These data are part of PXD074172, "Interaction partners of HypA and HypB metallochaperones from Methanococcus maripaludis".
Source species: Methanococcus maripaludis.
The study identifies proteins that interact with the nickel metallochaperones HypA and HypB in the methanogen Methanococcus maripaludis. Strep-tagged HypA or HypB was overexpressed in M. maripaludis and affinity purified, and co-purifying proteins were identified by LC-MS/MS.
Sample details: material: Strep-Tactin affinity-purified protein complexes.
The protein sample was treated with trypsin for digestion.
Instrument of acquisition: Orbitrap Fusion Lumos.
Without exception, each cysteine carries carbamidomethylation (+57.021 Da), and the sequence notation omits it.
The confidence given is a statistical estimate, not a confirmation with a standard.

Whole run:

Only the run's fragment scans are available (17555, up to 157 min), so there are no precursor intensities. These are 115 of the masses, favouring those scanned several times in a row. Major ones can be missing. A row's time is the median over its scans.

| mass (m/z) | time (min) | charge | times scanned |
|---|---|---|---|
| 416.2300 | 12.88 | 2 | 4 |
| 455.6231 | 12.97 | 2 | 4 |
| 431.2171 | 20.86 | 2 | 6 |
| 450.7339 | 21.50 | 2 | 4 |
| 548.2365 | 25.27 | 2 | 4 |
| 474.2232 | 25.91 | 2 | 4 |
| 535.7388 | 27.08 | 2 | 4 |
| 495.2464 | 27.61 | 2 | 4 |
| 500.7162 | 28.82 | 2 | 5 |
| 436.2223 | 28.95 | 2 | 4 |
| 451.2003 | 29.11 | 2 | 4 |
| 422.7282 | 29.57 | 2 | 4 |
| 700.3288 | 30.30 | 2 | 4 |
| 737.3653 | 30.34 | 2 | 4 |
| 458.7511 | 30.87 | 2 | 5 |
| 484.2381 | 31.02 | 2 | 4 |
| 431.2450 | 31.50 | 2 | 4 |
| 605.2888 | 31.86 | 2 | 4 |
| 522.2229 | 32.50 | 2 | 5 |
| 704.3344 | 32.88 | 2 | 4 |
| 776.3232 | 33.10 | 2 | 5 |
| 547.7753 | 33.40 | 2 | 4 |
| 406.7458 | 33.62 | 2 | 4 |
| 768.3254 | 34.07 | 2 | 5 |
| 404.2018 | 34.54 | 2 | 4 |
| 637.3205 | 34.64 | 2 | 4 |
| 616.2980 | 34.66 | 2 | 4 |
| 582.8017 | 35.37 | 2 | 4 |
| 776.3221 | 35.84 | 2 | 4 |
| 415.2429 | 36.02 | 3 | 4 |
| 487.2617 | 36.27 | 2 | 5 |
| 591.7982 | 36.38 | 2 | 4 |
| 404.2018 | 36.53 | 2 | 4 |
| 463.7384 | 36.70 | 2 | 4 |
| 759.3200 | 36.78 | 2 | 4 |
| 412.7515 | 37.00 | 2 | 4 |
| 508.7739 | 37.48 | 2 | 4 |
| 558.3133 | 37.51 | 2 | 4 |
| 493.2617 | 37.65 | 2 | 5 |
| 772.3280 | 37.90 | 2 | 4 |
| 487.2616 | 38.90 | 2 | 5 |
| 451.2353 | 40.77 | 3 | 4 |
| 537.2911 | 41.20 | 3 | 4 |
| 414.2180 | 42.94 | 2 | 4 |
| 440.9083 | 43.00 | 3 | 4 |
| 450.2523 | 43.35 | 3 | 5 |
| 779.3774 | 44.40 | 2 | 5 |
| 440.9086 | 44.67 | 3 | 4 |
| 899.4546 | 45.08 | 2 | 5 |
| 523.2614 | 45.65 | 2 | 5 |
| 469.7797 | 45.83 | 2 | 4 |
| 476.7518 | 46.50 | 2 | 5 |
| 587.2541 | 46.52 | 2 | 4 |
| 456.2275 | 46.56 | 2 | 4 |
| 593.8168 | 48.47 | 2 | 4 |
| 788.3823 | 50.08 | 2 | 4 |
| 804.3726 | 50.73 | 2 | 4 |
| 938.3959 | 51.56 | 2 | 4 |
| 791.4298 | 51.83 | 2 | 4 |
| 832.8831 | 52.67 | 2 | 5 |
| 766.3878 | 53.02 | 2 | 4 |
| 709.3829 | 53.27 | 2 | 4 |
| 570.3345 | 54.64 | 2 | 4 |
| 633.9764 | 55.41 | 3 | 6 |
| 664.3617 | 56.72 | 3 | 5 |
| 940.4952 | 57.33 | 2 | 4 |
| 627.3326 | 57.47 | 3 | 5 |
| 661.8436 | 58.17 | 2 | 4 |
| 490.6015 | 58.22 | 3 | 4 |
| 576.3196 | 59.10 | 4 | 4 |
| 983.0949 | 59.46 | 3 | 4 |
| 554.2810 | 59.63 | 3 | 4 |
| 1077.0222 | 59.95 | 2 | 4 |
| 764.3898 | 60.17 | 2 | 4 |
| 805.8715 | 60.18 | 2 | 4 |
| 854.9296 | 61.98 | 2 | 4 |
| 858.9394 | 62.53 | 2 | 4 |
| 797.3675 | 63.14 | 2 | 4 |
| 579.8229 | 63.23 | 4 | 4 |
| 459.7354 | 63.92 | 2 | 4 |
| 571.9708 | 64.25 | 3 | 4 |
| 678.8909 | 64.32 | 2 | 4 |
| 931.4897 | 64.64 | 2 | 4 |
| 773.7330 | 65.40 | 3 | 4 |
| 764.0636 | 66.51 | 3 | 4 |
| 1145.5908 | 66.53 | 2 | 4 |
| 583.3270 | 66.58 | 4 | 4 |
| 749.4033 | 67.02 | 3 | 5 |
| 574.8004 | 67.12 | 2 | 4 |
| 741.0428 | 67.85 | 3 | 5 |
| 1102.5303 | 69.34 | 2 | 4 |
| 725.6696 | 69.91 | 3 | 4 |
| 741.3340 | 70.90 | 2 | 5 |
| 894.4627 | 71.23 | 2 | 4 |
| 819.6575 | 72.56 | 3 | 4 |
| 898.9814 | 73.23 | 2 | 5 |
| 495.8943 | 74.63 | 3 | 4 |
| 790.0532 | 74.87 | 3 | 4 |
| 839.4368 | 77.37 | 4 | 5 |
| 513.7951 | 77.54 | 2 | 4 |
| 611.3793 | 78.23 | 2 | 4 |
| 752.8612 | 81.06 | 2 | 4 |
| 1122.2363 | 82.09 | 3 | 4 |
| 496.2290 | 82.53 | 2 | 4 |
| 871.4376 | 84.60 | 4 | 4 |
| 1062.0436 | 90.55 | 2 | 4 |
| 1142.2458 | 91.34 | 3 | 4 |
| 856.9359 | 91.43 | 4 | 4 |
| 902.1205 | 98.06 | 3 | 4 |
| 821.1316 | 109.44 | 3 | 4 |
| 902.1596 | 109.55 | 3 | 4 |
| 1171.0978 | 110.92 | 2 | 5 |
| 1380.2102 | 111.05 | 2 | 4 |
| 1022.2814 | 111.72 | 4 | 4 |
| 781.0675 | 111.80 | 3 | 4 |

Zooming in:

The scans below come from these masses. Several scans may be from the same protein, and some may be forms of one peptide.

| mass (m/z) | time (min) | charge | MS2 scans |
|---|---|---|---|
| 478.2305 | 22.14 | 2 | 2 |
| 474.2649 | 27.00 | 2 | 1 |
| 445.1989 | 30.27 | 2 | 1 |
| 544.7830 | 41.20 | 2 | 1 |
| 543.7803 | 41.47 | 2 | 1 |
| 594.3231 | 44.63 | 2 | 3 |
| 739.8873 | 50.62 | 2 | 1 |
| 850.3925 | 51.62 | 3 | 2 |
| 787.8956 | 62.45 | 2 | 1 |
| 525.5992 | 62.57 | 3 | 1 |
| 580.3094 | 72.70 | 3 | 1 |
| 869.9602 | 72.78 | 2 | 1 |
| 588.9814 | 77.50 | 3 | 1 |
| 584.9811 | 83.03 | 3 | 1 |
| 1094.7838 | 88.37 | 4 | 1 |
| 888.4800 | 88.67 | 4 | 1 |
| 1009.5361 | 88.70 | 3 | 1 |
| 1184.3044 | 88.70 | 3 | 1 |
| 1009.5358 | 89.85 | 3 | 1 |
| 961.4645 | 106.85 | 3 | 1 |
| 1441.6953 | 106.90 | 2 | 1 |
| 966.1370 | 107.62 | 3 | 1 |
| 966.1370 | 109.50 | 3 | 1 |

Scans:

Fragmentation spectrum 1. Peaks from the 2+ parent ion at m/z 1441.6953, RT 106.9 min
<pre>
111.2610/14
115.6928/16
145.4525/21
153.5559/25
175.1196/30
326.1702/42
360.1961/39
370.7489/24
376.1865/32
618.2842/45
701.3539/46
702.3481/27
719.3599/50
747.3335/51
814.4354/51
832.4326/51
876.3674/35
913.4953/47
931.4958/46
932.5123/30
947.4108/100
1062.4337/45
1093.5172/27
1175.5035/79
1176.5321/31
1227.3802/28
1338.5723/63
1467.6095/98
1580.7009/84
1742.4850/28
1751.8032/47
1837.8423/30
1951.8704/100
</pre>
Peptide call: ELTFLDLVNSGIIEYLDAEEEENAR, 99%
Protein: DNA-directed RNA polymerase subunit beta (rpoB_1, A0A2L1CBX1)
Explained peaks: 175.1196 (y1), 360.1961 (y3), 618.2842 (y5), 747.3335 (y6), 876.3674 (y7), 947.4108 (y8), 1062.4337 (y9), 1175.5035 (y10), 1338.5723 (y11), 1467.6095 (y12), 1580.7009 (y13), 1837.8423 (y16), 1951.8704 (y17), 719.3599 (b6), 832.4326 (b7), 931.4958 (b8), 326.1702 (b3-H2O), 701.3539 (b6-H2O), 814.4354 (b7-H2O), 913.4953 (b8-H2O), 376.1865 (int(FLD))

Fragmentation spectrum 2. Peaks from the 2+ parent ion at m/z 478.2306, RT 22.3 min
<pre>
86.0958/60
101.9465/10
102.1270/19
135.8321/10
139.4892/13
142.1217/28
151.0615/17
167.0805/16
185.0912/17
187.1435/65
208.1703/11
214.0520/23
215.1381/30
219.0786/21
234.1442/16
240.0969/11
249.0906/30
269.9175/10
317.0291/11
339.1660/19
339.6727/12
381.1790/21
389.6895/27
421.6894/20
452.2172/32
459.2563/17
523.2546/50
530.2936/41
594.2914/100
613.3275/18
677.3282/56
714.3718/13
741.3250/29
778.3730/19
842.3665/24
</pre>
Peptide call: ITM(+15.99)AAAM(+15.99)SK, 99%
Protein: DNA-directed RNA polymerase subunit beta (rpoB_1, A0A2L1CBX1)
Explained peaks: 234.1442 (y2), 381.1790 (y3), 452.2172 (y4), 523.2546 (y5), 594.2914 (y6), 741.3250 (y7), 842.3665 (y8), 421.6894 (y8²⁺), 215.1381 (b2), 459.2563 (y5-CH4SO), 530.2936 (y6-CH4SO), 677.3282 (y7-CH4SO), 778.3730 (y8-CH4SO), 389.6895 (y8-CH4SO²⁺), 187.1435 (a2), 219.0786 (int(M(+15.99)A)), 249.0906 (int(TM(+15.99))), 86.0958 (immonium L/I)

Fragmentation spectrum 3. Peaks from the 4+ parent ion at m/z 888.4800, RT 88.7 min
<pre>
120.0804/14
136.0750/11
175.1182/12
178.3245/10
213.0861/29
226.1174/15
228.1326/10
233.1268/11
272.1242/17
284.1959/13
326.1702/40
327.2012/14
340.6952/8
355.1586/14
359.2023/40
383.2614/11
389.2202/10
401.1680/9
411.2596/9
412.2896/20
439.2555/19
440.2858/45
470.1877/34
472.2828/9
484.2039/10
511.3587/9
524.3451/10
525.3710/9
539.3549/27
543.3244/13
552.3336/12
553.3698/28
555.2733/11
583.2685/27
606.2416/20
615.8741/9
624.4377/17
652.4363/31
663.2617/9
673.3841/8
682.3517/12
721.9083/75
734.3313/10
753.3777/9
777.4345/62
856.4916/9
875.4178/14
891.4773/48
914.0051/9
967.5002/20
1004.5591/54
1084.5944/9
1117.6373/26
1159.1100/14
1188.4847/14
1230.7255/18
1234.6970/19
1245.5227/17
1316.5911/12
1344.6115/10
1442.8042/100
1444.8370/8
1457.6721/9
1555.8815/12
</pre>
Peptide call: GVIGLIVPQEDLPYTEDGVIPDLIINPHAIPSR, 99%
Protein: DNA-directed RNA polymerase subunit beta (rpoB_1, A0A2L1CBX1)
Explained peaks: 175.1182 (y1), 359.2023 (y3), 472.2828 (y4), 543.3244 (y5), 340.6952 (y6²⁺), 777.4345 (y7), 389.2202 (y7²⁺), 891.4773 (y8), 1004.5591 (y9), 1117.6373 (y10), 1230.7255 (y11), 615.8741 (y11²⁺), 673.3841 (y12²⁺), 1442.8042 (y13), 721.9083 (y13²⁺), 1555.8815 (y14), 856.4916 (y16²⁺), 914.0051 (y17²⁺), 1159.1100 (y21²⁺), 327.2012 (b4), 440.2858 (b5), 553.3698 (b6), 652.4363 (b7), 1234.6970 (b12), 228.1326 (y4-NH3²⁺), 412.2896 (a5), 525.3710 (a6), 624.4377 (a7), 213.0861 (int(PD)), 226.1174 (int(PQ)), 272.1242 (int(DGV)), 284.1959 (int(IGL)), 326.1702 (int(DLP)), 355.1586 (int(PQE)), 383.2614 (int(VIGL)), 401.1680 (int(EDGV)), 439.2555 (int(IPDL)), 470.1877 (int(PQED)), 552.3336 (int(PDLII)), 583.2685 (int(PQEDL)), 606.2416 (int(PYTED)), 663.2617 (int(PYTEDG)), 136.0750 (immonium Y)

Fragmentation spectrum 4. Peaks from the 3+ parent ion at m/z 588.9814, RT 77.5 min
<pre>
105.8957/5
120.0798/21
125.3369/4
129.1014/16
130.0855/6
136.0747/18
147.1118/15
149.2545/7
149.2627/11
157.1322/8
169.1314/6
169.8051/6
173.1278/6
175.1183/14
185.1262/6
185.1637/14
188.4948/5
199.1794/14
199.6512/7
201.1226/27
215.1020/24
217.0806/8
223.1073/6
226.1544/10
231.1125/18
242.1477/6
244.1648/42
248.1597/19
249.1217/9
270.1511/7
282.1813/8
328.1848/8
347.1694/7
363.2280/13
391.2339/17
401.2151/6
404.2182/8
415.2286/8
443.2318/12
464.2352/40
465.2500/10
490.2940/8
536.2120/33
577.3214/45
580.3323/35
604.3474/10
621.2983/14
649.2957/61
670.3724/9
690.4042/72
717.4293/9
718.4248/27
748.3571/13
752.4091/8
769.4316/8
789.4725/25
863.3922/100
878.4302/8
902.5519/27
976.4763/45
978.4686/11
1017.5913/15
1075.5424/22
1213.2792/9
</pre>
Peptide call: (+26.02)-HGEEGIVDLVILSETK, 65%
Protein: DNA-directed RNA polymerase subunit beta (rpoB_1, A0A2L1CBX1), if the peptide is right
Explained peaks: 147.1118 (y1), 248.1597 (y2), 464.2352 (y4), 577.3214 (y5), 690.4042 (y6), 789.4725 (y7), 902.5519 (y8), 1017.5913 (y9), 536.2120 (b5), 649.2957 (b6), 748.3571 (b7), 863.3922 (b8), 976.4763 (b9), 1075.5424 (b10), 129.1014 (y1-H2O), 130.0855 (y1-NH3), 621.2983 (a6), 173.1278 (int(LS-CO)), 201.1226 (int(LS)), 215.1020 (int(VD)), 217.0806 (int(SE)), 328.1848 (int(IVD))

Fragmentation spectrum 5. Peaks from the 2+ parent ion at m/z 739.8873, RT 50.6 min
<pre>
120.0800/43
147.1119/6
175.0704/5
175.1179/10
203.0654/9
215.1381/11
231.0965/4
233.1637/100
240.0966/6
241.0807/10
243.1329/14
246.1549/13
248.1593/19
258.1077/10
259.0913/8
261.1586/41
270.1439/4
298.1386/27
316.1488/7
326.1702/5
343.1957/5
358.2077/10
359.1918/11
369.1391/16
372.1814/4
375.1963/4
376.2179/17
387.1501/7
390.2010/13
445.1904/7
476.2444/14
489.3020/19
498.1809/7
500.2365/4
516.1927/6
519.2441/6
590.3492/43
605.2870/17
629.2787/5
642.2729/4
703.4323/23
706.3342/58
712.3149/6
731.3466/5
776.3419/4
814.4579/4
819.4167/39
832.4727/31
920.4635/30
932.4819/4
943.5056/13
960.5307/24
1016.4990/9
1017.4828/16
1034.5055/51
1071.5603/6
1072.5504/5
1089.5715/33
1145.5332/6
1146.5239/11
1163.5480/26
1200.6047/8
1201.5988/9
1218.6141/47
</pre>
Peptide call: FLEEQEITLQTK, 99%
Protein: DNA-directed RNA polymerase subunit beta (rpoB_1, A0A2L1CBX1)
Explained peaks: 147.1119 (y1), 248.1593 (y2), 376.2179 (y3), 489.3020 (y4), 590.3492 (y5), 703.4323 (y6), 832.4727 (y7), 960.5307 (y8), 1089.5715 (y9), 1218.6141 (y10), 261.1586 (b2), 390.2010 (b3), 519.2441 (b4), 776.3419 (b6), 358.2077 (y3-H2O), 359.1918 (y3-NH3), 814.4579 (y7-H2O), 943.5056 (y8-NH3), 1071.5603 (y9-H2O), 1072.5504 (y9-NH3), 1200.6047 (y10-H2O), 1201.5988 (y10-NH3), 233.1637 (a2), 215.1381 (int(IT)), 231.0965 (int(EE-CO)), 240.0966 (int(EQ-H2O)), 241.0807 (int(EE-H2O)), 243.1329 (int(LE)), 258.1077 (int(EQ)), 259.0913 (int(EE)), 343.1957 (int(TLQ)), 369.1391 (int(EEQ-H2O)), 387.1501 (int(EEQ)), 500.2365 (int(LEEQ)), 516.1927 (int(EEQE)), 120.0800 (immonium F)
Further peaks fit a co-eluting peptide: DSLENTLTETEAR [z=2] - 175.1179 (y1), 203.0654 (b2), 246.1549 (y2), 316.1488 (b3), 375.1963 (y3), 445.1904 (b4), 476.2444 (y4), 605.2870 (y5), 706.3342 (y6), 819.4167 (y7), 920.4635 (y8), 1034.5055 (y9), 1163.5480 (y10)

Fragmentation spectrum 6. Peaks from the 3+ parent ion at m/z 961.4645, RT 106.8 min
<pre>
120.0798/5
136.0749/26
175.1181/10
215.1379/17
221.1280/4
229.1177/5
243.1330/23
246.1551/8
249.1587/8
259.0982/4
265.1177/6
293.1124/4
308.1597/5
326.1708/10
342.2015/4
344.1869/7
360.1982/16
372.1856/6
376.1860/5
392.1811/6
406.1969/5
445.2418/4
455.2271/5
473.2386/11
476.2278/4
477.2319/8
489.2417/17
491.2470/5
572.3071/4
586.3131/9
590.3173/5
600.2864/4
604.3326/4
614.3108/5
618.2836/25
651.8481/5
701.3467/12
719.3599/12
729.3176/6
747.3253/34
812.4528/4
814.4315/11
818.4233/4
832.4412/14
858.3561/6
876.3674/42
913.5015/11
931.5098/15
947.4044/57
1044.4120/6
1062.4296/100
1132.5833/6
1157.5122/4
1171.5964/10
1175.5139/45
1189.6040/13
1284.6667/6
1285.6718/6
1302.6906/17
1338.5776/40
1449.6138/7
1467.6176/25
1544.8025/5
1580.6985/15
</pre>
The same neutral mass as scan 1, at another charge and at about the same time. The peaks in common include scan 1's y6, y7, y8, y9, y10, y11, y12 and y13.
Peptide call: ELTFLDLVNSGIIEYLDAEEEENAR, 99%
Protein: DNA-directed RNA polymerase subunit beta (rpoB_1, A0A2L1CBX1)
Explained peaks: 175.1181 (y1), 246.1551 (y2), 360.1982 (y3), 489.2417 (y4), 618.2836 (y5), 747.3253 (y6), 876.3674 (y7), 947.4044 (y8), 1062.4296 (y9), 1175.5139 (y10), 1338.5776 (y11), 1467.6176 (y12), 1580.6985 (y13), 243.1330 (b2), 491.2470 (b4), 604.3326 (b5), 719.3599 (b6), 832.4412 (b7), 931.5098 (b8), 1132.5833 (b10), 1189.6040 (b11), 1302.6906 (b12), 1544.8025 (b14), 729.3176 (y6-H2O), 858.3561 (y7-H2O), 1044.4120 (y9-H2O), 1157.5122 (y10-H2O), 1449.6138 (y12-H2O), 326.1708 (b3-H2O), 473.2386 (b4-H2O), 701.3467 (b6-H2O), 814.4315 (b7-H2O), 913.5015 (b8-H2O), 1171.5964 (b11-H2O), 1285.6718 (b12-NH3), 215.1379 (a2), 229.1177 (int(LD)), 265.1177 (int(EY-CO)), 293.1124 (int(EY)), 342.2015 (int(LDL)), 372.1856 (int(NSGI)), 376.1860 (int(FLD)), 392.1811 (int(YLD)), 406.1969 (int(IEY)), 477.2319 (int(TFLD)), 120.0798 (immonium F), 136.0749 (immonium Y)

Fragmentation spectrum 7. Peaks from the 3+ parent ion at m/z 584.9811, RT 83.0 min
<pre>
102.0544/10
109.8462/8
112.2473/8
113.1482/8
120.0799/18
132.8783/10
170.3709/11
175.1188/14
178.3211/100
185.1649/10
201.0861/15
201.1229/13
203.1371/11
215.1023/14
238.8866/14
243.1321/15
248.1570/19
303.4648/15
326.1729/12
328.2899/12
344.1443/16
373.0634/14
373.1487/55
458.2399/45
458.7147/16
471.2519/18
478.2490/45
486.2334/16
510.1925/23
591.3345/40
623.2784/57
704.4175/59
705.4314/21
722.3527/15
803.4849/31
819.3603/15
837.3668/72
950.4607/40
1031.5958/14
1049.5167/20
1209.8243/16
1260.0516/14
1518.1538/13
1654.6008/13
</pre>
Peptide call: HGEEGIVDLVILSE(+14.02)TK, 90%
Protein: DNA-directed RNA polymerase subunit beta (rpoB_1, A0A2L1CBX1)
Explained peaks: 248.1570 (y2), 478.2490 (y4), 591.3345 (y5), 704.4175 (y6), 803.4849 (y7), 1031.5958 (y9), 510.1925 (b5), 623.2784 (b6), 722.3527 (b7), 837.3668 (b8), 950.4607 (b9), 1049.5167 (b10), 819.3603 (b8-H2O), 201.1229 (int(LS)), 215.1023 (int(VD)), 102.0544 (immonium E)

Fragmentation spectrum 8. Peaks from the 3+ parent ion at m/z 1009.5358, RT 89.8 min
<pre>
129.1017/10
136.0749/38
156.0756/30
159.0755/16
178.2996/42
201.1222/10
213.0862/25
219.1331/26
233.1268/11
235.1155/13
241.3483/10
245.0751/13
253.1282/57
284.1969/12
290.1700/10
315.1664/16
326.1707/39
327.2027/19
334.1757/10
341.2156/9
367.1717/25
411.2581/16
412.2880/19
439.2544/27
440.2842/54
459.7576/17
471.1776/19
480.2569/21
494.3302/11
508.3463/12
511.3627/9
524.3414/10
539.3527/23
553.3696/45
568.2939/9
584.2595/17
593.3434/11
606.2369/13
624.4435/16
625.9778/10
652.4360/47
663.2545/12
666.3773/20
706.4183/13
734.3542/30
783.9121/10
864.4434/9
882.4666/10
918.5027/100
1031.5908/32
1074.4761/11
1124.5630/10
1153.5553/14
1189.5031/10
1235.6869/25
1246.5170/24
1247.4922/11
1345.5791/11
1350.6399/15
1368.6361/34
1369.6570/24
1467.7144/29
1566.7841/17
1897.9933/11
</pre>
Relative to scan 3, this peptide measures about 524.31 Da lighter. The peaks in common include that scan's b4, b5, b6 and b7. Moved by the same mass: that scan's y7 to 253.1282 (y2 here), y8 to 367.1717 (y3 here), y9 to 480.2569 (y4 here), y10 to 593.3434 (y5 here), y11 to 706.4183 (y6 here).
Peptide call: GVIGLIVPQEDLPYTEDGVIPDLIINPH, 90%
Protein: DNA-directed RNA polymerase subunit beta (rpoB_1, A0A2L1CBX1)
Explained peaks: 156.0756 (y1), 253.1282 (y2), 367.1717 (y3), 480.2569 (y4), 593.3434 (y5), 706.4183 (y6), 918.5027 (y8), 459.7576 (y8²⁺), 1031.5908 (y9), 327.2027 (b4), 440.2842 (b5), 553.3696 (b6), 652.4360 (b7), 129.1017 (a2), 412.2880 (a5), 624.4435 (a7), 284.1969 (int(IGL)), 326.1707 (int(DLP)), 341.2156 (int(IIN)), 439.2544 (int(IPDL)), 606.2369 (int(PYTED)), 666.3773 (int(PDLIIN)), 136.0749 (immonium Y)

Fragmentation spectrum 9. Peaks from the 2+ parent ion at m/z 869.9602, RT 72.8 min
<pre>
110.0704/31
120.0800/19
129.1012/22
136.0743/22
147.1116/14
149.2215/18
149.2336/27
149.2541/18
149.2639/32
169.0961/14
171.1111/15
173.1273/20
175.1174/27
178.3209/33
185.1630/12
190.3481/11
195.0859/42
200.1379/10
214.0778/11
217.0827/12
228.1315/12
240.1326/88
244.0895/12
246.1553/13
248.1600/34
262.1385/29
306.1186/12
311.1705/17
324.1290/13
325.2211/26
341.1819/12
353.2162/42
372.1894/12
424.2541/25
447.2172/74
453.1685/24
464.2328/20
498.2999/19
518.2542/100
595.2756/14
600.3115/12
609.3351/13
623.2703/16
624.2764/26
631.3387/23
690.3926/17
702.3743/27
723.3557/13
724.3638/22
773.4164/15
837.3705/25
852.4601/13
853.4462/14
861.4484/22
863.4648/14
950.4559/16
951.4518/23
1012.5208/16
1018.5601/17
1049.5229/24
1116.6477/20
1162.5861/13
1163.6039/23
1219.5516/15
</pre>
Relative to scan 7, this peptide measures about 14.02 Da lighter. Shared peaks include scan 7's b6, b8, b9, b10 and y2. Shifted by that mass: that scan's y4 to 464.2328, y6 to 690.3926.
Peptide call: HGEEGIVDLVILSETK, 99%
Protein: DNA-directed RNA polymerase subunit beta (rpoB_1, A0A2L1CBX1)
Explained peaks: 147.1116 (y1), 248.1600 (y2), 464.2328 (y4), 690.3926 (y6), 1116.6477 (y10), 195.0859 (b2), 324.1290 (b3), 453.1685 (b4), 623.2703 (b6), 837.3705 (b8), 950.4559 (b9), 1049.5229 (b10), 129.1012 (y1-H2O), 306.1186 (b3-H2O), 861.4484 (prec-NH3²⁺), 110.0704 (immonium H)

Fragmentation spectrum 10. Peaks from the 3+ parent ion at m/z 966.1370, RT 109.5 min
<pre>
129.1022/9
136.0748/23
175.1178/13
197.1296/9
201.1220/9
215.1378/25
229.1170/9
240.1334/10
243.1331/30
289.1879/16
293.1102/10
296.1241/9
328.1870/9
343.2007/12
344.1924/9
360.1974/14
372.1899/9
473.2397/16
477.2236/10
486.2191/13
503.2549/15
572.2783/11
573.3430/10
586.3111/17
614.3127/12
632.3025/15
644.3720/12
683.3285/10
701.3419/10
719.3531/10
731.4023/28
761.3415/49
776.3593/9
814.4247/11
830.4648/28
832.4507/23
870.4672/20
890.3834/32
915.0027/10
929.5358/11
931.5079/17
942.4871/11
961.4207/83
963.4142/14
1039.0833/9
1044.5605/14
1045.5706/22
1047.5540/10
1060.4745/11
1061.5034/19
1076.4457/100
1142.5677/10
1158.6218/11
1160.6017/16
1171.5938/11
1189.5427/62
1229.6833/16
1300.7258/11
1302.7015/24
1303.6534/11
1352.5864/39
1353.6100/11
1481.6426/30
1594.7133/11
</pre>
Relative to scan 1, the neutral mass is about 14.01 Da heavier. The peaks in common include that scan's b6, b7, b8, y1 and y3. Moved by the same mass: scan 1's y5 to 632.3025, y6 to 761.3415, y7 to 890.3834, y8 to 961.4207, y9 to 1076.4457.
Peptide call: ELTFLDLVNSGIIEYLDAEEEE(+14.02)NAR, 85%
Protein: DNA-directed RNA polymerase subunit beta (rpoB_1, A0A2L1CBX1)
Explained peaks: 175.1178 (y1), 360.1974 (y3), 503.2549 (y4), 632.3025 (y5), 761.3415 (y6), 890.3834 (y7), 961.4207 (y8), 1076.4457 (y9), 1189.5427 (y10), 1352.5864 (y11), 1481.6426 (y12), 1594.7133 (y13), 243.1331 (b2), 719.3531 (b6), 832.4507 (b7), 931.5079 (b8), 1045.5706 (b9), 1302.7015 (b12), 473.2397 (b4-H2O), 701.3419 (b6-H2O), 814.4247 (b7-H2O), 1171.5938 (b11-H2O), 215.1378 (a2), 201.1220 (int(LD-CO)), 229.1170 (int(LD)), 293.1102 (int(EY)), 328.1870 (int(DLV)), 372.1899 (int(NSGI)), 136.0748 (immonium Y)

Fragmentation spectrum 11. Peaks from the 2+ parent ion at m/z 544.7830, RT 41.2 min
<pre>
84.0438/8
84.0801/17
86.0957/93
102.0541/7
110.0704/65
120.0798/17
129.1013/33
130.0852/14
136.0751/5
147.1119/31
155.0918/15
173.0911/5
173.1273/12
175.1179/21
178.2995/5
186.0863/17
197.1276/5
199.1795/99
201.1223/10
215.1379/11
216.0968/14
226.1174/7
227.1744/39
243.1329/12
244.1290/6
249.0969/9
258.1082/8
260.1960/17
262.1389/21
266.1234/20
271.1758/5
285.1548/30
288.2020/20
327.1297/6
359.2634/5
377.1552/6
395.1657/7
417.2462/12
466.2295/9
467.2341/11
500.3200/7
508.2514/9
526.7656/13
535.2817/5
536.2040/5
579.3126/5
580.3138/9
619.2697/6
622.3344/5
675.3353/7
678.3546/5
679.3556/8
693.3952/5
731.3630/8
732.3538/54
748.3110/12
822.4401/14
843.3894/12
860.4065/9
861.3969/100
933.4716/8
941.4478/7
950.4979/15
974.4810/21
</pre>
Peptide call: HQEILGFDK as its M+2 isotope, 99%
Protein: DNA-directed RNA polymerase subunit beta (rpoB_1, A0A2L1CBX1)
Explained peaks: 147.1119 (y1), 262.1389 (y2), 466.2295 (y4), 579.3126 (y5), 266.1234 (b2), 395.1657 (b3), 508.2514 (b4), 678.3546 (b6), 129.1013 (y1-H2O), 130.0852 (y1-NH3), 244.1290 (y2-H2O), 249.0969 (b2-NH3), 377.1552 (b3-H2O), 84.0438 (immonium E-H2O), 84.0801 (immonium K-NH3), 86.0957 (immonium L/I), 102.0541 (immonium E), 110.0704 (immonium H), 120.0798 (immonium F), 580.3138 (y5 iso1), 679.3556 (b6 iso1)

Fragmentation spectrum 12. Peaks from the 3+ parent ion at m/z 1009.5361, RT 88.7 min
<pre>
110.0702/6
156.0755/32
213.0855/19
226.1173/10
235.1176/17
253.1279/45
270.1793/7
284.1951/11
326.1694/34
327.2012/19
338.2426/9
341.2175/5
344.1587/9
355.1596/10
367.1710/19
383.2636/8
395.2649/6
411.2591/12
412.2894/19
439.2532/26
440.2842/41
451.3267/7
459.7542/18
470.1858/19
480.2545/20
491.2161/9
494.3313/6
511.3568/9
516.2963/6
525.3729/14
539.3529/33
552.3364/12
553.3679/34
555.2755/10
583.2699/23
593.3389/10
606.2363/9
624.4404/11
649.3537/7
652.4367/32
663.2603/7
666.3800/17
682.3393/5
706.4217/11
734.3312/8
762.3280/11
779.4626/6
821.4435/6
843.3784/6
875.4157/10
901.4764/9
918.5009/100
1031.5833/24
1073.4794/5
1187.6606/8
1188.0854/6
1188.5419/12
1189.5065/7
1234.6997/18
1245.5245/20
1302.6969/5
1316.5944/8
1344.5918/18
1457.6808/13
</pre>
The same precursor as scan 8. Shared peaks include scan 8's y2, y3, y4, y5, y6, y8, y8²⁺ and y9.
Peptide call: GVIGLIVPQEDLPYTEDGVIPDLIINPH, 99%
Protein: DNA-directed RNA polymerase subunit beta (rpoB_1, A0A2L1CBX1)
Explained peaks: 156.0755 (y1), 253.1279 (y2), 367.1710 (y3), 480.2545 (y4), 593.3389 (y5), 706.4217 (y6), 821.4435 (y7), 918.5009 (y8), 459.7542 (y8²⁺), 1031.5833 (y9), 516.2963 (y9²⁺), 1302.6969 (y12), 1188.0854 (y21²⁺), 270.1793 (b3), 327.2012 (b4), 440.2842 (b5), 553.3679 (b6), 652.4367 (b7), 1234.6997 (b12), 235.1176 (y2-H2O), 901.4764 (y8-NH3), 412.2894 (a5), 525.3729 (a6), 624.4404 (a7), 213.0855 (int(PD)), 226.1173 (int(PQ)), 284.1951 (int(IGL)), 326.1694 (int(DLP)), 341.2175 (int(IIN)), 355.1596 (int(PQE)), 383.2636 (int(VIGL)), 439.2532 (int(IPDL)), 470.1858 (int(PQED)), 552.3364 (int(PDLII)), 583.2699 (int(PQEDL)), 606.2363 (int(PYTED)), 663.2603 (int(PYTEDG)), 666.3800 (int(PDLIIN)), 110.0702 (immonium H)

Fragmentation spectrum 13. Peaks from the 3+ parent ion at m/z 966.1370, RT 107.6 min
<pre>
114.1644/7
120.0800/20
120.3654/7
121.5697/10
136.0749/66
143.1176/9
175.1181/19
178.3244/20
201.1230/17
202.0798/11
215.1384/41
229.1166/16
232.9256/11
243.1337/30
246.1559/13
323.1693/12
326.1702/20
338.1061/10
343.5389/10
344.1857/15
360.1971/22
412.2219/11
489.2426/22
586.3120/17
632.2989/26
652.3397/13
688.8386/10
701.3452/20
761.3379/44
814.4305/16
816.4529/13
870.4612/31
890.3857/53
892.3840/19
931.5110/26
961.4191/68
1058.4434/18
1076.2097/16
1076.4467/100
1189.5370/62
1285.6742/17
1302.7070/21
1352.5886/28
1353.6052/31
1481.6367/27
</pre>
The same precursor as scan 10, but 2 min earlier. A modification may sit on another residue here, which would move the fragments between the two sites. Shared peaks include scan 10's y5, y6, y7, y8, y9, y10, y11 and y12.
Peptide call: ELTFLDLVNSGIIEYLDAEEE(+14.02)ENAR, 85%
Protein: DNA-directed RNA polymerase subunit beta (rpoB_1, A0A2L1CBX1)
Explained peaks: 175.1181 (y1), 246.1559 (y2), 360.1971 (y3), 489.2426 (y4), 632.2989 (y5), 761.3379 (y6), 890.3857 (y7), 961.4191 (y8), 1076.4467 (y9), 1189.5370 (y10), 1352.5886 (y11), 1481.6367 (y12), 243.1337 (b2), 344.1857 (b3), 931.5110 (b8), 1302.7070 (b12), 1058.4434 (y9-H2O), 326.1702 (b3-H2O), 586.3120 (b5-H2O), 701.3452 (b6-H2O), 814.4305 (b7-H2O), 1285.6742 (b12-NH3), 215.1384 (a2), 201.1230 (int(LD-CO)), 202.0798 (int(NS)), 229.1166 (int(LD)), 120.0800 (immonium F), 136.0749 (immonium Y)

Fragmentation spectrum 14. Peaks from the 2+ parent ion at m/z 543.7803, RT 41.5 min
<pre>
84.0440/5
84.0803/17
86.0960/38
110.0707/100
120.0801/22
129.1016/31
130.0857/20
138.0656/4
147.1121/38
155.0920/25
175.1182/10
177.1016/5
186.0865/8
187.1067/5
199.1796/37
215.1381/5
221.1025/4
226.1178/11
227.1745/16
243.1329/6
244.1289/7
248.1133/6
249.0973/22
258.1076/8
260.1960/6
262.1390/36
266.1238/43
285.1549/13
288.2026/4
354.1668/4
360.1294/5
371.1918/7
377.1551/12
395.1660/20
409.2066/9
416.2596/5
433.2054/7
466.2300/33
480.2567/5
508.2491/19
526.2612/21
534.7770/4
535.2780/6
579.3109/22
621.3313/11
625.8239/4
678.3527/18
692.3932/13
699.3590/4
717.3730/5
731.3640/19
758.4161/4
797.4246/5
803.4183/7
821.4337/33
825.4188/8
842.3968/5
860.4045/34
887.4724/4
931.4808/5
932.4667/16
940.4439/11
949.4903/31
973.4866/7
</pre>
Peptide call: HQEILGFDK, 99%
Protein: DNA-directed RNA polymerase subunit beta (rpoB_1, A0A2L1CBX1)
Explained peaks: 147.1121 (y1), 262.1390 (y2), 409.2066 (y3), 466.2300 (y4), 579.3109 (y5), 692.3932 (y6), 821.4337 (y7), 949.4903 (y8), 266.1238 (b2), 395.1660 (b3), 508.2491 (b4), 621.3313 (b5), 678.3527 (b6), 825.4188 (b7), 940.4439 (b8), 129.1016 (y1-H2O), 130.0857 (y1-NH3), 244.1289 (y2-H2O), 803.4183 (y7-H2O), 931.4808 (y8-H2O), 932.4667 (y8-NH3), 248.1133 (b2-H2O), 249.0973 (b2-NH3), 377.1551 (b3-H2O), 480.2567 (a4), 797.4246 (a7), 534.7770 (prec-H2O²⁺), 199.1796 (int(IL-CO)), 215.1381 (int(EI-CO)), 227.1745 (int(IL)), 243.1329 (int(EI)), 258.1076 (int(QE)), 371.1918 (int(QEI)), 433.2054 (int(LGFD)), 84.0440 (immonium E-H2O), 84.0803 (immonium K-NH3), 86.0960 (immonium L/I), 110.0707 (immonium H), 120.0801 (immonium F)

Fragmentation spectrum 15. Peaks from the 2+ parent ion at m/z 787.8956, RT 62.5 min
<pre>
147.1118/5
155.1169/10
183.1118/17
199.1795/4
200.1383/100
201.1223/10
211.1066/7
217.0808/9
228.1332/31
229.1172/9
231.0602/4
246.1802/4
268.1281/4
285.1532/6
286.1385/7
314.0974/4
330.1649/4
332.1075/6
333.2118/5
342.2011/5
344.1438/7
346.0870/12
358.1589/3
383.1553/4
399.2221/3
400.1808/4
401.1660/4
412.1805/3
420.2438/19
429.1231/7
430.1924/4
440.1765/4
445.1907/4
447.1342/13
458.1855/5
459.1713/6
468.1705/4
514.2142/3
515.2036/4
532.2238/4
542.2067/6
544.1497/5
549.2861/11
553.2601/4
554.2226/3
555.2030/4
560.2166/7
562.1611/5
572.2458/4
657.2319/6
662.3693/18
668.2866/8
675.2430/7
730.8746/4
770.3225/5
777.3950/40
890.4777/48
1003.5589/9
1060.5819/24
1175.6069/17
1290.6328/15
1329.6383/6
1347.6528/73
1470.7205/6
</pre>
Peptide call: NLGDDGLIDLESSVK, 99%
Protein: DNA-directed RNA polymerase subunit beta (rpoB_1, A0A2L1CBX1)
Explained peaks: 147.1118 (y1), 246.1802 (y2), 333.2118 (y3), 420.2438 (y4), 549.2861 (y5), 662.3693 (y6), 777.3950 (y7), 890.4777 (y8), 1003.5589 (y9), 1060.5819 (y10), 1175.6069 (y11), 1290.6328 (y12), 1347.6528 (y13), 730.8746 (y14²⁺), 228.1332 (b2), 285.1532 (b3), 400.1808 (b4), 515.2036 (b5), 1329.6383 (y13-H2O), 211.1066 (b2-NH3), 268.1281 (b3-NH3), 383.1553 (b4-NH3), 554.2226 (b6-H2O), 555.2030 (b6-NH3), 668.2866 (b7-NH3), 200.1383 (a2), 201.1223 (int(ID-CO)), 217.0808 (int(ES)), 229.1172 (int(ID)), 231.0602 (int(DD)), 286.1385 (int(LGD)), 330.1649 (int(LES)), 342.2011 (int(LID)), 358.1589 (int(DLE)), 399.2221 (int(DGLI)), 401.1660 (int(LGDD)), 445.1907 (int(DLES))

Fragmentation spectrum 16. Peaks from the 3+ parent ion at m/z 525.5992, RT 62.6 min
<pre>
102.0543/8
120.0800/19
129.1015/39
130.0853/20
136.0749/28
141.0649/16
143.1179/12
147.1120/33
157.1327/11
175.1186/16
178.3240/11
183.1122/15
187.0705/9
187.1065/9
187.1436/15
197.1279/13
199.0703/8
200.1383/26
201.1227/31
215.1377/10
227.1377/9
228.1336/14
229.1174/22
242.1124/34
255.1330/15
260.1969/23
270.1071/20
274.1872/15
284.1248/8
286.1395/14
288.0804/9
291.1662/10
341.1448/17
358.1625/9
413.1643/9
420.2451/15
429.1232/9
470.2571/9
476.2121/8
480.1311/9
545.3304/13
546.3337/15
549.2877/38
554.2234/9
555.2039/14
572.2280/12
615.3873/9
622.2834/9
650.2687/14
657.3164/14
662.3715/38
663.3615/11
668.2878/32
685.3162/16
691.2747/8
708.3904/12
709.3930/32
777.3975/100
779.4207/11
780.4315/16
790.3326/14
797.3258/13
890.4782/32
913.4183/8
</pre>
The same neutral mass as scan 15, at another charge and at about the same time. Shared peaks include that scan's b2, y1, y4, y5, y6, y7 and y8.
Peptide call: NLGDDGLIDLESSVK, 99%
Protein: DNA-directed RNA polymerase subunit beta (rpoB_1, A0A2L1CBX1)
Explained peaks: 147.1120 (y1), 420.2451 (y4), 549.2877 (y5), 662.3715 (y6), 777.3975 (y7), 890.4782 (y8), 228.1336 (b2), 572.2280 (b6), 685.3162 (b7), 913.4183 (b9), 129.1015 (y1-H2O), 130.0853 (y1-NH3), 554.2234 (b6-H2O), 555.2039 (b6-NH3), 668.2878 (b7-NH3), 200.1383 (a2), 657.3164 (a7), 286.1395 (int(LGD)), 288.0804 (int(GDD)), 358.1625 (int(DLE)), 102.0543 (immonium E)

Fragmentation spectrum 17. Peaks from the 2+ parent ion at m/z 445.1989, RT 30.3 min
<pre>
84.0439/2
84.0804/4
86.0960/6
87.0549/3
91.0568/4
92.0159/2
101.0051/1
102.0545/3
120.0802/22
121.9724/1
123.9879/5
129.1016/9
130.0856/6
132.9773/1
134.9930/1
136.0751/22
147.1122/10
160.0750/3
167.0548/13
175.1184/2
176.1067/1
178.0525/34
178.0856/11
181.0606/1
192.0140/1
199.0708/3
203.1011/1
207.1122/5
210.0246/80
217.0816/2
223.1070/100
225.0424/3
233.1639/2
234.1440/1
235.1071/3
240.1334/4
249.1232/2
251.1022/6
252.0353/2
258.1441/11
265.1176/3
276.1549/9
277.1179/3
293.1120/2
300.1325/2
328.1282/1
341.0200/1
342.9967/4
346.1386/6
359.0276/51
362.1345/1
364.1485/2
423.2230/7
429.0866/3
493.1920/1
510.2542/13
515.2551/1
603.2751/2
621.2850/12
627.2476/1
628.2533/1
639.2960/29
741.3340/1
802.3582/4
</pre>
Peptide call: SYESFEK, 99%
Protein: DNA-directed RNA polymerase subunit beta (rpoB_1, A0A2L1CBX1)
Explained peaks: 147.1122 (y1), 276.1549 (y2), 423.2230 (y3), 510.2542 (y4), 639.2960 (y5), 802.3582 (y6), 251.1022 (b2), 129.1016 (y1-H2O), 130.0856 (y1-NH3), 258.1441 (y2-H2O), 621.2850 (y5-H2O), 362.1345 (b3-H2O), 223.1070 (a2), 199.0708 (int(ES-H2O)), 207.1122 (int(SF-CO)), 217.0816 (int(ES)), 235.1071 (int(SF)), 249.1232 (int(FE-CO)), 265.1176 (int(YE-CO)), 277.1179 (int(FE)), 293.1120 (int(YE)), 346.1386 (int(ESF-H2O)), 364.1485 (int(ESF)), 493.1920 (int(ESFE)), 84.0439 (immonium E-H2O), 84.0804 (immonium K-NH3), 102.0545 (immonium E), 120.0802 (immonium F), 136.0751 (immonium Y)

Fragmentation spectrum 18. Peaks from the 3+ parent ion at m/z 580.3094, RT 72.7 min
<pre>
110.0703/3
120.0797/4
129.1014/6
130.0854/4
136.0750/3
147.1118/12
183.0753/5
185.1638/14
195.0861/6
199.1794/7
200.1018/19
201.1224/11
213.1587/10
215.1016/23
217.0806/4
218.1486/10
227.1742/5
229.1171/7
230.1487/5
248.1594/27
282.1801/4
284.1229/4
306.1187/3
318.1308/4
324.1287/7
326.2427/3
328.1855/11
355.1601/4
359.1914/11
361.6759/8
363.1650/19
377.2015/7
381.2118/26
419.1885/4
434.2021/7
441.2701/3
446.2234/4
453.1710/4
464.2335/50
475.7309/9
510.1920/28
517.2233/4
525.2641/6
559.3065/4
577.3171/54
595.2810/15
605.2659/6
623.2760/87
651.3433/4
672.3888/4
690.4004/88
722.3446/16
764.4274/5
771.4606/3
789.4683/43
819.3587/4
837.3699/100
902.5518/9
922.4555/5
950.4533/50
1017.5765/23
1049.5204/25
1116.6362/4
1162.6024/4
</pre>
The same neutral mass as scan 9, at another charge and at about the same time. Shared peaks include scan 9's b8, b9, b10, y1, y2, y4, y6 and y10.
Peptide call: HGEEGIVDLVILSETK, 99%
Protein: DNA-directed RNA polymerase subunit beta (rpoB_1, A0A2L1CBX1)
Explained peaks: 147.1118 (y1), 248.1594 (y2), 377.2015 (y3), 464.2335 (y4), 577.3171 (y5), 690.4004 (y6), 789.4683 (y7), 902.5518 (y8), 1017.5765 (y9), 1116.6362 (y10), 195.0861 (b2), 324.1287 (b3), 453.1710 (b4), 510.1920 (b5), 623.2760 (b6), 722.3446 (b7), 361.6759 (b7²⁺), 837.3699 (b8), 419.1885 (b8²⁺), 950.4533 (b9), 475.7309 (b9²⁺), 1049.5204 (b10), 525.2641 (b10²⁺), 1162.6024 (b11), 129.1014 (y1-H2O), 130.0854 (y1-NH3), 230.1487 (y2-H2O), 359.1914 (y3-H2O), 446.2234 (y4-H2O), 559.3065 (y5-H2O), 672.3888 (y6-H2O), 771.4606 (y7-H2O), 306.1187 (b3-H2O), 605.2659 (b6-H2O), 819.3587 (b8-H2O), 595.2810 (a6), 922.4555 (a9), 185.1638 (int(IV-CO)), 199.1794 (int(IL-CO)), 201.1224 (int(LS)), 213.1587 (int(IV)), 215.1016 (int(VD)), 217.0806 (int(SE)), 227.1742 (int(IL)), 229.1171 (int(DL)), 318.1308 (int(SET)), 326.2427 (int(LVI)), 328.1855 (int(IVD)), 441.2701 (int(IVDL)), 110.0703 (immonium H)

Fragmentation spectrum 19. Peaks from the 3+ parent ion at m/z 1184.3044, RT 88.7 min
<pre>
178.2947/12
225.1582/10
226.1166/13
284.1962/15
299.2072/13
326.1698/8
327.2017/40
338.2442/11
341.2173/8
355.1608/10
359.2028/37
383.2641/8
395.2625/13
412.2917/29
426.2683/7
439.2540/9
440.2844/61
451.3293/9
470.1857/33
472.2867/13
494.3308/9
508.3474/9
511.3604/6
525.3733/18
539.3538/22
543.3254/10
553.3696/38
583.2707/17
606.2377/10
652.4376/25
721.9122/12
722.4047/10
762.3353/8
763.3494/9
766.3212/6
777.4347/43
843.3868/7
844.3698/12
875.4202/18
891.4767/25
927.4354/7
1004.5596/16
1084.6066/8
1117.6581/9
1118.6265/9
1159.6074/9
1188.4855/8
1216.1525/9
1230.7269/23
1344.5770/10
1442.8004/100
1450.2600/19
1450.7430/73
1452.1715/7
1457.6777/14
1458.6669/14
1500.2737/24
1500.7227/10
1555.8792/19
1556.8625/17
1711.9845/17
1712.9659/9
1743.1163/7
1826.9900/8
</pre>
Same neutral mass as scan 3, in a different charge state and at about the same time. The peaks in common include that scan's y5, y7, y8, y9, y11, y13, y13²⁺ and y14.
Peptide call: GVIGLIVPQEDLPYTEDGVIPDLIINPHAIPSR, 99%
Protein: DNA-directed RNA polymerase subunit beta (rpoB_1, A0A2L1CBX1)
Explained peaks: 359.2028 (y3), 472.2867 (y4), 543.3254 (y5), 777.4347 (y7), 891.4767 (y8), 1004.5596 (y9), 1230.7269 (y11), 1442.8004 (y13), 721.9122 (y13²⁺), 1555.8792 (y14), 1711.9845 (y16), 1826.9900 (y17), 327.2017 (b4), 440.2844 (b5), 553.3696 (b6), 652.4376 (b7), 299.2072 (a4), 412.2917 (a5), 525.3733 (a6), 226.1166 (int(PQ)), 284.1962 (int(IGL)), 326.1698 (int(DLP)), 341.2173 (int(IIN)), 355.1608 (int(PQE)), 383.2641 (int(VIGL)), 439.2540 (int(IPDL)), 470.1857 (int(PQED)), 583.2707 (int(PQEDL)), 606.2377 (int(PYTED))

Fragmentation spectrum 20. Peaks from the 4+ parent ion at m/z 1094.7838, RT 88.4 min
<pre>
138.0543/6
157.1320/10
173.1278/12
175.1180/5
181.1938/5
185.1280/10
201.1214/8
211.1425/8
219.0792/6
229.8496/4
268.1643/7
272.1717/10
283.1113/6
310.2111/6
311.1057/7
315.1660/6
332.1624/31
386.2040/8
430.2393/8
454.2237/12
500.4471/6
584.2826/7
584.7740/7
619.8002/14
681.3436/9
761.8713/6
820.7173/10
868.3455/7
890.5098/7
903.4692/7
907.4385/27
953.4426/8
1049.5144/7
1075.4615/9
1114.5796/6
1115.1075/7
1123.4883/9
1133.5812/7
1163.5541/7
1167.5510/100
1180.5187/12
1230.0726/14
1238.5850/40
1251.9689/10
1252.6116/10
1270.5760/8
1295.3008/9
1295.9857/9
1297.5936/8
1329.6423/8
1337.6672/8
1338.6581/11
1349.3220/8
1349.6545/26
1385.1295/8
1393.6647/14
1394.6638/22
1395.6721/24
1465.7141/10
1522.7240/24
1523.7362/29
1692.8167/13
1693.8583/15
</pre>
Peptide call: IAM(+15.99)YEDEITEENTHVEIDPLVILGIGAGVAPYPEHNSAPR, 90%
Protein: DNA-directed RNA polymerase subunit beta (rpoB_1, A0A2L1CBX1)
Explained peaks: 175.1180 (y1), 272.1717 (y2), 430.2393 (y4), 681.3436 (y6), 907.4385 (y8), 454.2237 (y8²⁺), 1167.5510 (y10), 584.2826 (y10²⁺), 1238.5850 (y11), 619.8002 (y11²⁺), 1337.6672 (y12), 1394.6638 (y13), 1465.7141 (y14), 1522.7240 (y15), 761.8713 (y15²⁺), 1692.8167 (y17), 903.4692 (y18²⁺), 185.1280 (b2), 332.1624 (b3), 868.3455 (b7), 1123.4883 (b19²⁺), 268.1643 (b3-CH4SO), 157.1320 (a2), 211.1425 (int(PL)), 219.0792 (int(AM(+15.99))), 283.1113 (int(M(+15.99)Y-CO)), 310.2111 (int(PLV)), 311.1057 (int(M(+15.99)Y)), 1395.6721 (y13 iso1), 1523.7362 (y15 iso1)

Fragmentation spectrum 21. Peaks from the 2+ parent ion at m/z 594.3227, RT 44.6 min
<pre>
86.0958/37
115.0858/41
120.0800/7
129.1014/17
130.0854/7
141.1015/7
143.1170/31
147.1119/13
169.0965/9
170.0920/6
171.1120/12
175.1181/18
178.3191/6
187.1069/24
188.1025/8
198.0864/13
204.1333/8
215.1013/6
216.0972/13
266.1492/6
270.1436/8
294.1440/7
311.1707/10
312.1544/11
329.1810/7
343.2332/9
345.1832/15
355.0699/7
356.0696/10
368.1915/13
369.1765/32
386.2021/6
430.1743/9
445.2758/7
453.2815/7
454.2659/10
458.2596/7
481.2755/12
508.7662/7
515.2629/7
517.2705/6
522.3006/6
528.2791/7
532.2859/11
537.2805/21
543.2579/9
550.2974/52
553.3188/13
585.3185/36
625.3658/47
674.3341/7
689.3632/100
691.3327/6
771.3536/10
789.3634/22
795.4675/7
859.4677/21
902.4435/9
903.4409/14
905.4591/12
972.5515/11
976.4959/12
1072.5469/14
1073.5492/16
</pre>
Peptide call: QSLGIPM(+15.99)ANIK, 99%
Protein: DNA-directed RNA polymerase subunit beta (rpoB_1, A0A2L1CBX1)
Explained peaks: 147.1119 (y1), 445.2758 (y4), 689.3632 (y6), 345.1832 (y6²⁺), 859.4677 (y8), 972.5515 (y9), 216.0972 (b2), 329.1810 (b3), 386.2021 (b4), 129.1014 (y1-H2O), 130.0854 (y1-NH3), 625.3658 (y6-CH4SO), 795.4675 (y8-CH4SO), 198.0864 (b2-H2O), 311.1707 (b3-H2O), 312.1544 (b3-NH3), 368.1915 (b4-H2O), 369.1765 (b4-NH3), 481.2755 (b5-H2O), 188.1025 (a2), 585.3185 (prec-H2O²⁺), 430.1743 (int(PM(+15.99)AN)), 543.2579 (int(PM(+15.99)ANI)), 86.0958 (immonium L/I)

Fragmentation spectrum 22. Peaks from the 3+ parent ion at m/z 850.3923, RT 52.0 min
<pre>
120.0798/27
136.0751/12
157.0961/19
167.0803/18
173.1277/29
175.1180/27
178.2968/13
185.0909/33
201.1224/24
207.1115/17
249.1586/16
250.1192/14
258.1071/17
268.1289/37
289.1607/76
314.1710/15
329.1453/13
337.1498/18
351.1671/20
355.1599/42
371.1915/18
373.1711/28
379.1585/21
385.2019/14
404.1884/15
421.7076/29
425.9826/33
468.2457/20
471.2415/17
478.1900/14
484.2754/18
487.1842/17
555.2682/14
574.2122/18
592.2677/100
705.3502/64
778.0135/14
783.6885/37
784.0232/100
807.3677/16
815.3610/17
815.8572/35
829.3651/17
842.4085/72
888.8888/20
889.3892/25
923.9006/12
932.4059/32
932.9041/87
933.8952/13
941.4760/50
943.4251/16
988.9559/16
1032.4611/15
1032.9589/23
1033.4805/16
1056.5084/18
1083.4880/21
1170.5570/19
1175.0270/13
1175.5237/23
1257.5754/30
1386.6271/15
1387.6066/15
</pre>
Peptide call: LSPSTSISFNEESNDVHISTDGGR, 99%
Protein: DNA-directed RNA polymerase subunit beta (rpoB_1, A0A2L1CBX1)
Explained peaks: 175.1180 (y1), 289.1607 (y3), 404.1884 (y4), 592.2677 (y6), 705.3502 (y7), 842.4085 (y8), 421.7076 (y8²⁺), 941.4760 (y9), 471.2415 (y9²⁺), 1056.5084 (y10), 1257.5754 (y12), 1386.6271 (y13), 815.3610 (y15²⁺), 888.8888 (y16²⁺), 932.4059 (y17²⁺), 988.9559 (y18²⁺), 1032.4611 (y19²⁺), 1175.0270 (y22²⁺), 783.6885 (y22³⁺), 201.1224 (b2), 923.9006 (y17-NH3²⁺), 468.2457 (b5-H2O), 173.1277 (a2), 157.0961 (int(SP-CO)), 167.0803 (int(SP-H2O)), 185.0909 (int(SP)), 329.1453 (int(NDV)), 373.1711 (int(SPST)), 478.1900 (int(SFNE)), 120.0798 (immonium F), 784.0232 (y22³⁺ iso1), 889.3892 (y16²⁺ iso1), 1032.9589 (y19²⁺ iso1), 1175.5237 (y22²⁺ iso1)

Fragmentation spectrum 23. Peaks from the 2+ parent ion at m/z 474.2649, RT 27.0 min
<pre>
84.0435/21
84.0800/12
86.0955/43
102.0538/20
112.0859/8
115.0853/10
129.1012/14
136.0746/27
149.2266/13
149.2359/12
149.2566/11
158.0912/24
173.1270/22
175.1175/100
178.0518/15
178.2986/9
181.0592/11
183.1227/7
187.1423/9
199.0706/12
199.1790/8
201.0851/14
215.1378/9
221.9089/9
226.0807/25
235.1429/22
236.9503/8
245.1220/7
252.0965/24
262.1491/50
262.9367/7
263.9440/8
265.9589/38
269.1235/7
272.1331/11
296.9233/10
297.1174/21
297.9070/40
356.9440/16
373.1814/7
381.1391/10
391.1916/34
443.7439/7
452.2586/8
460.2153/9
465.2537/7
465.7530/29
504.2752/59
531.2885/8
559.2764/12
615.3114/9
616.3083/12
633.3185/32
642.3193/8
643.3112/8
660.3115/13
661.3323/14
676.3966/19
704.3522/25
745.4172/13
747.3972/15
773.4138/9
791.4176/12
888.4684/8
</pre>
Peptide call: RDTSVTIR, 99%
Protein: DNA-directed RNA polymerase subunit beta (rpoB_1, A0A2L1CBX1)
Explained peaks: 175.1175 (y1), 676.3966 (y6), 791.4176 (y7), 272.1331 (b2), 373.1814 (b3), 460.2153 (b4), 559.2764 (b5), 773.4138 (b7), 158.0912 (y1-NH3), 642.3193 (b6-H2O), 643.3112 (b6-NH3), 531.2885 (a5), 745.4172 (a7), 465.2537 (prec-H2O²⁺), 465.7530 (prec-NH3²⁺), 86.0955 (immonium L/I), 112.0859 (immonium R-NH3)
Further peaks fit a co-eluting peptide: ENAELESR [z=2] - 262.1491 (y2), 391.1916 (y3), 504.2752 (y4), 633.3185 (y5), 704.3522 (y6)

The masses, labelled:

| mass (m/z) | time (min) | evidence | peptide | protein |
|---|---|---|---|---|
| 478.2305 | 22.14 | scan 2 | ITM(+15.99)AAAM(+15.99)SK | DNA-directed RNA polymerase subunit beta (A0A2L1CBX1) |
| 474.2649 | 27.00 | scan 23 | RDTSVTIR | DNA-directed RNA polymerase subunit beta (A0A2L1CBX1) |
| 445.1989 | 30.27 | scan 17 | SYESFEK | DNA-directed RNA polymerase subunit beta (A0A2L1CBX1) |
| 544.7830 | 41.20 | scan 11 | HQEILGFDK as its M+2 isotope | DNA-directed RNA polymerase subunit beta (A0A2L1CBX1) |
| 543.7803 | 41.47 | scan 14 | HQEILGFDK | DNA-directed RNA polymerase subunit beta (A0A2L1CBX1) |
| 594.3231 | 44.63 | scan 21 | QSLGIPM(+15.99)ANIK | DNA-directed RNA polymerase subunit beta (A0A2L1CBX1) |
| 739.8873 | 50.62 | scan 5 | FLEEQEITLQTK | DNA-directed RNA polymerase subunit beta (A0A2L1CBX1) |
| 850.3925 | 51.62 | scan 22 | LSPSTSISFNEESNDVHISTDGGR | DNA-directed RNA polymerase subunit beta (A0A2L1CBX1) |
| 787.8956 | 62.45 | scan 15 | NLGDDGLIDLESSVK | DNA-directed RNA polymerase subunit beta (A0A2L1CBX1) |
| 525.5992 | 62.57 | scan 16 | NLGDDGLIDLESSVK | DNA-directed RNA polymerase subunit beta (A0A2L1CBX1) |
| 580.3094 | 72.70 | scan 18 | HGEEGIVDLVILSETK | DNA-directed RNA polymerase subunit beta (A0A2L1CBX1) |
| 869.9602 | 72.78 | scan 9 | HGEEGIVDLVILSETK | DNA-directed RNA polymerase subunit beta (A0A2L1CBX1) |
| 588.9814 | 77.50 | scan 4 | (+26.02)-HGEEGIVDLVILSETK (uncertain) | DNA-directed RNA polymerase subunit beta (A0A2L1CBX1), if the peptide is right |
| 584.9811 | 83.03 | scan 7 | HGEEGIVDLVILSE(+14.02)TK | DNA-directed RNA polymerase subunit beta (A0A2L1CBX1) |
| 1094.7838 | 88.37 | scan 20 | IAM(+15.99)YEDEITEENTHVEIDPLVILGIGAGVAPYPEHNSAPR | DNA-directed RNA polymerase subunit beta (A0A2L1CBX1) |
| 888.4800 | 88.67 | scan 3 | GVIGLIVPQEDLPYTEDGVIPDLIINPHAIPSR | DNA-directed RNA polymerase subunit beta (A0A2L1CBX1) |
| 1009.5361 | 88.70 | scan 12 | GVIGLIVPQEDLPYTEDGVIPDLIINPH | DNA-directed RNA polymerase subunit beta (A0A2L1CBX1) |
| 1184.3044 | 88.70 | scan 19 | GVIGLIVPQEDLPYTEDGVIPDLIINPHAIPSR | DNA-directed RNA polymerase subunit beta (A0A2L1CBX1) |
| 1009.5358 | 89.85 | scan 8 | GVIGLIVPQEDLPYTEDGVIPDLIINPH | DNA-directed RNA polymerase subunit beta (A0A2L1CBX1) |
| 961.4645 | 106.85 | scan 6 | ELTFLDLVNSGIIEYLDAEEEENAR | DNA-directed RNA polymerase subunit beta (A0A2L1CBX1) |
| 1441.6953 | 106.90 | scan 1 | ELTFLDLVNSGIIEYLDAEEEENAR | DNA-directed RNA polymerase subunit beta (A0A2L1CBX1) |
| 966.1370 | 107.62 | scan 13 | ELTFLDLVNSGIIEYLDAEEE(+14.02)ENAR | DNA-directed RNA polymerase subunit beta (A0A2L1CBX1) |
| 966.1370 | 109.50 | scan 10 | ELTFLDLVNSGIIEYLDAEEEE(+14.02)NAR | DNA-directed RNA polymerase subunit beta (A0A2L1CBX1) |

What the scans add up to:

- Scans 1, 2, 3, 5, 6, 7, 8, 9, 10, 11, 12, 13, 14, 15, 16, 17, 18, 19, 20, 21, 22 and 23: 13 peptides of DNA-directed RNA polymerase subunit beta (rpoB_1, A0A2L1CBX1). These scans cover residues 36-59, 86-170, 192-200, 242-248, 276-290, 304-315, 319-342 and 372-404 of its 611 residues. Scan 4 may belong here too.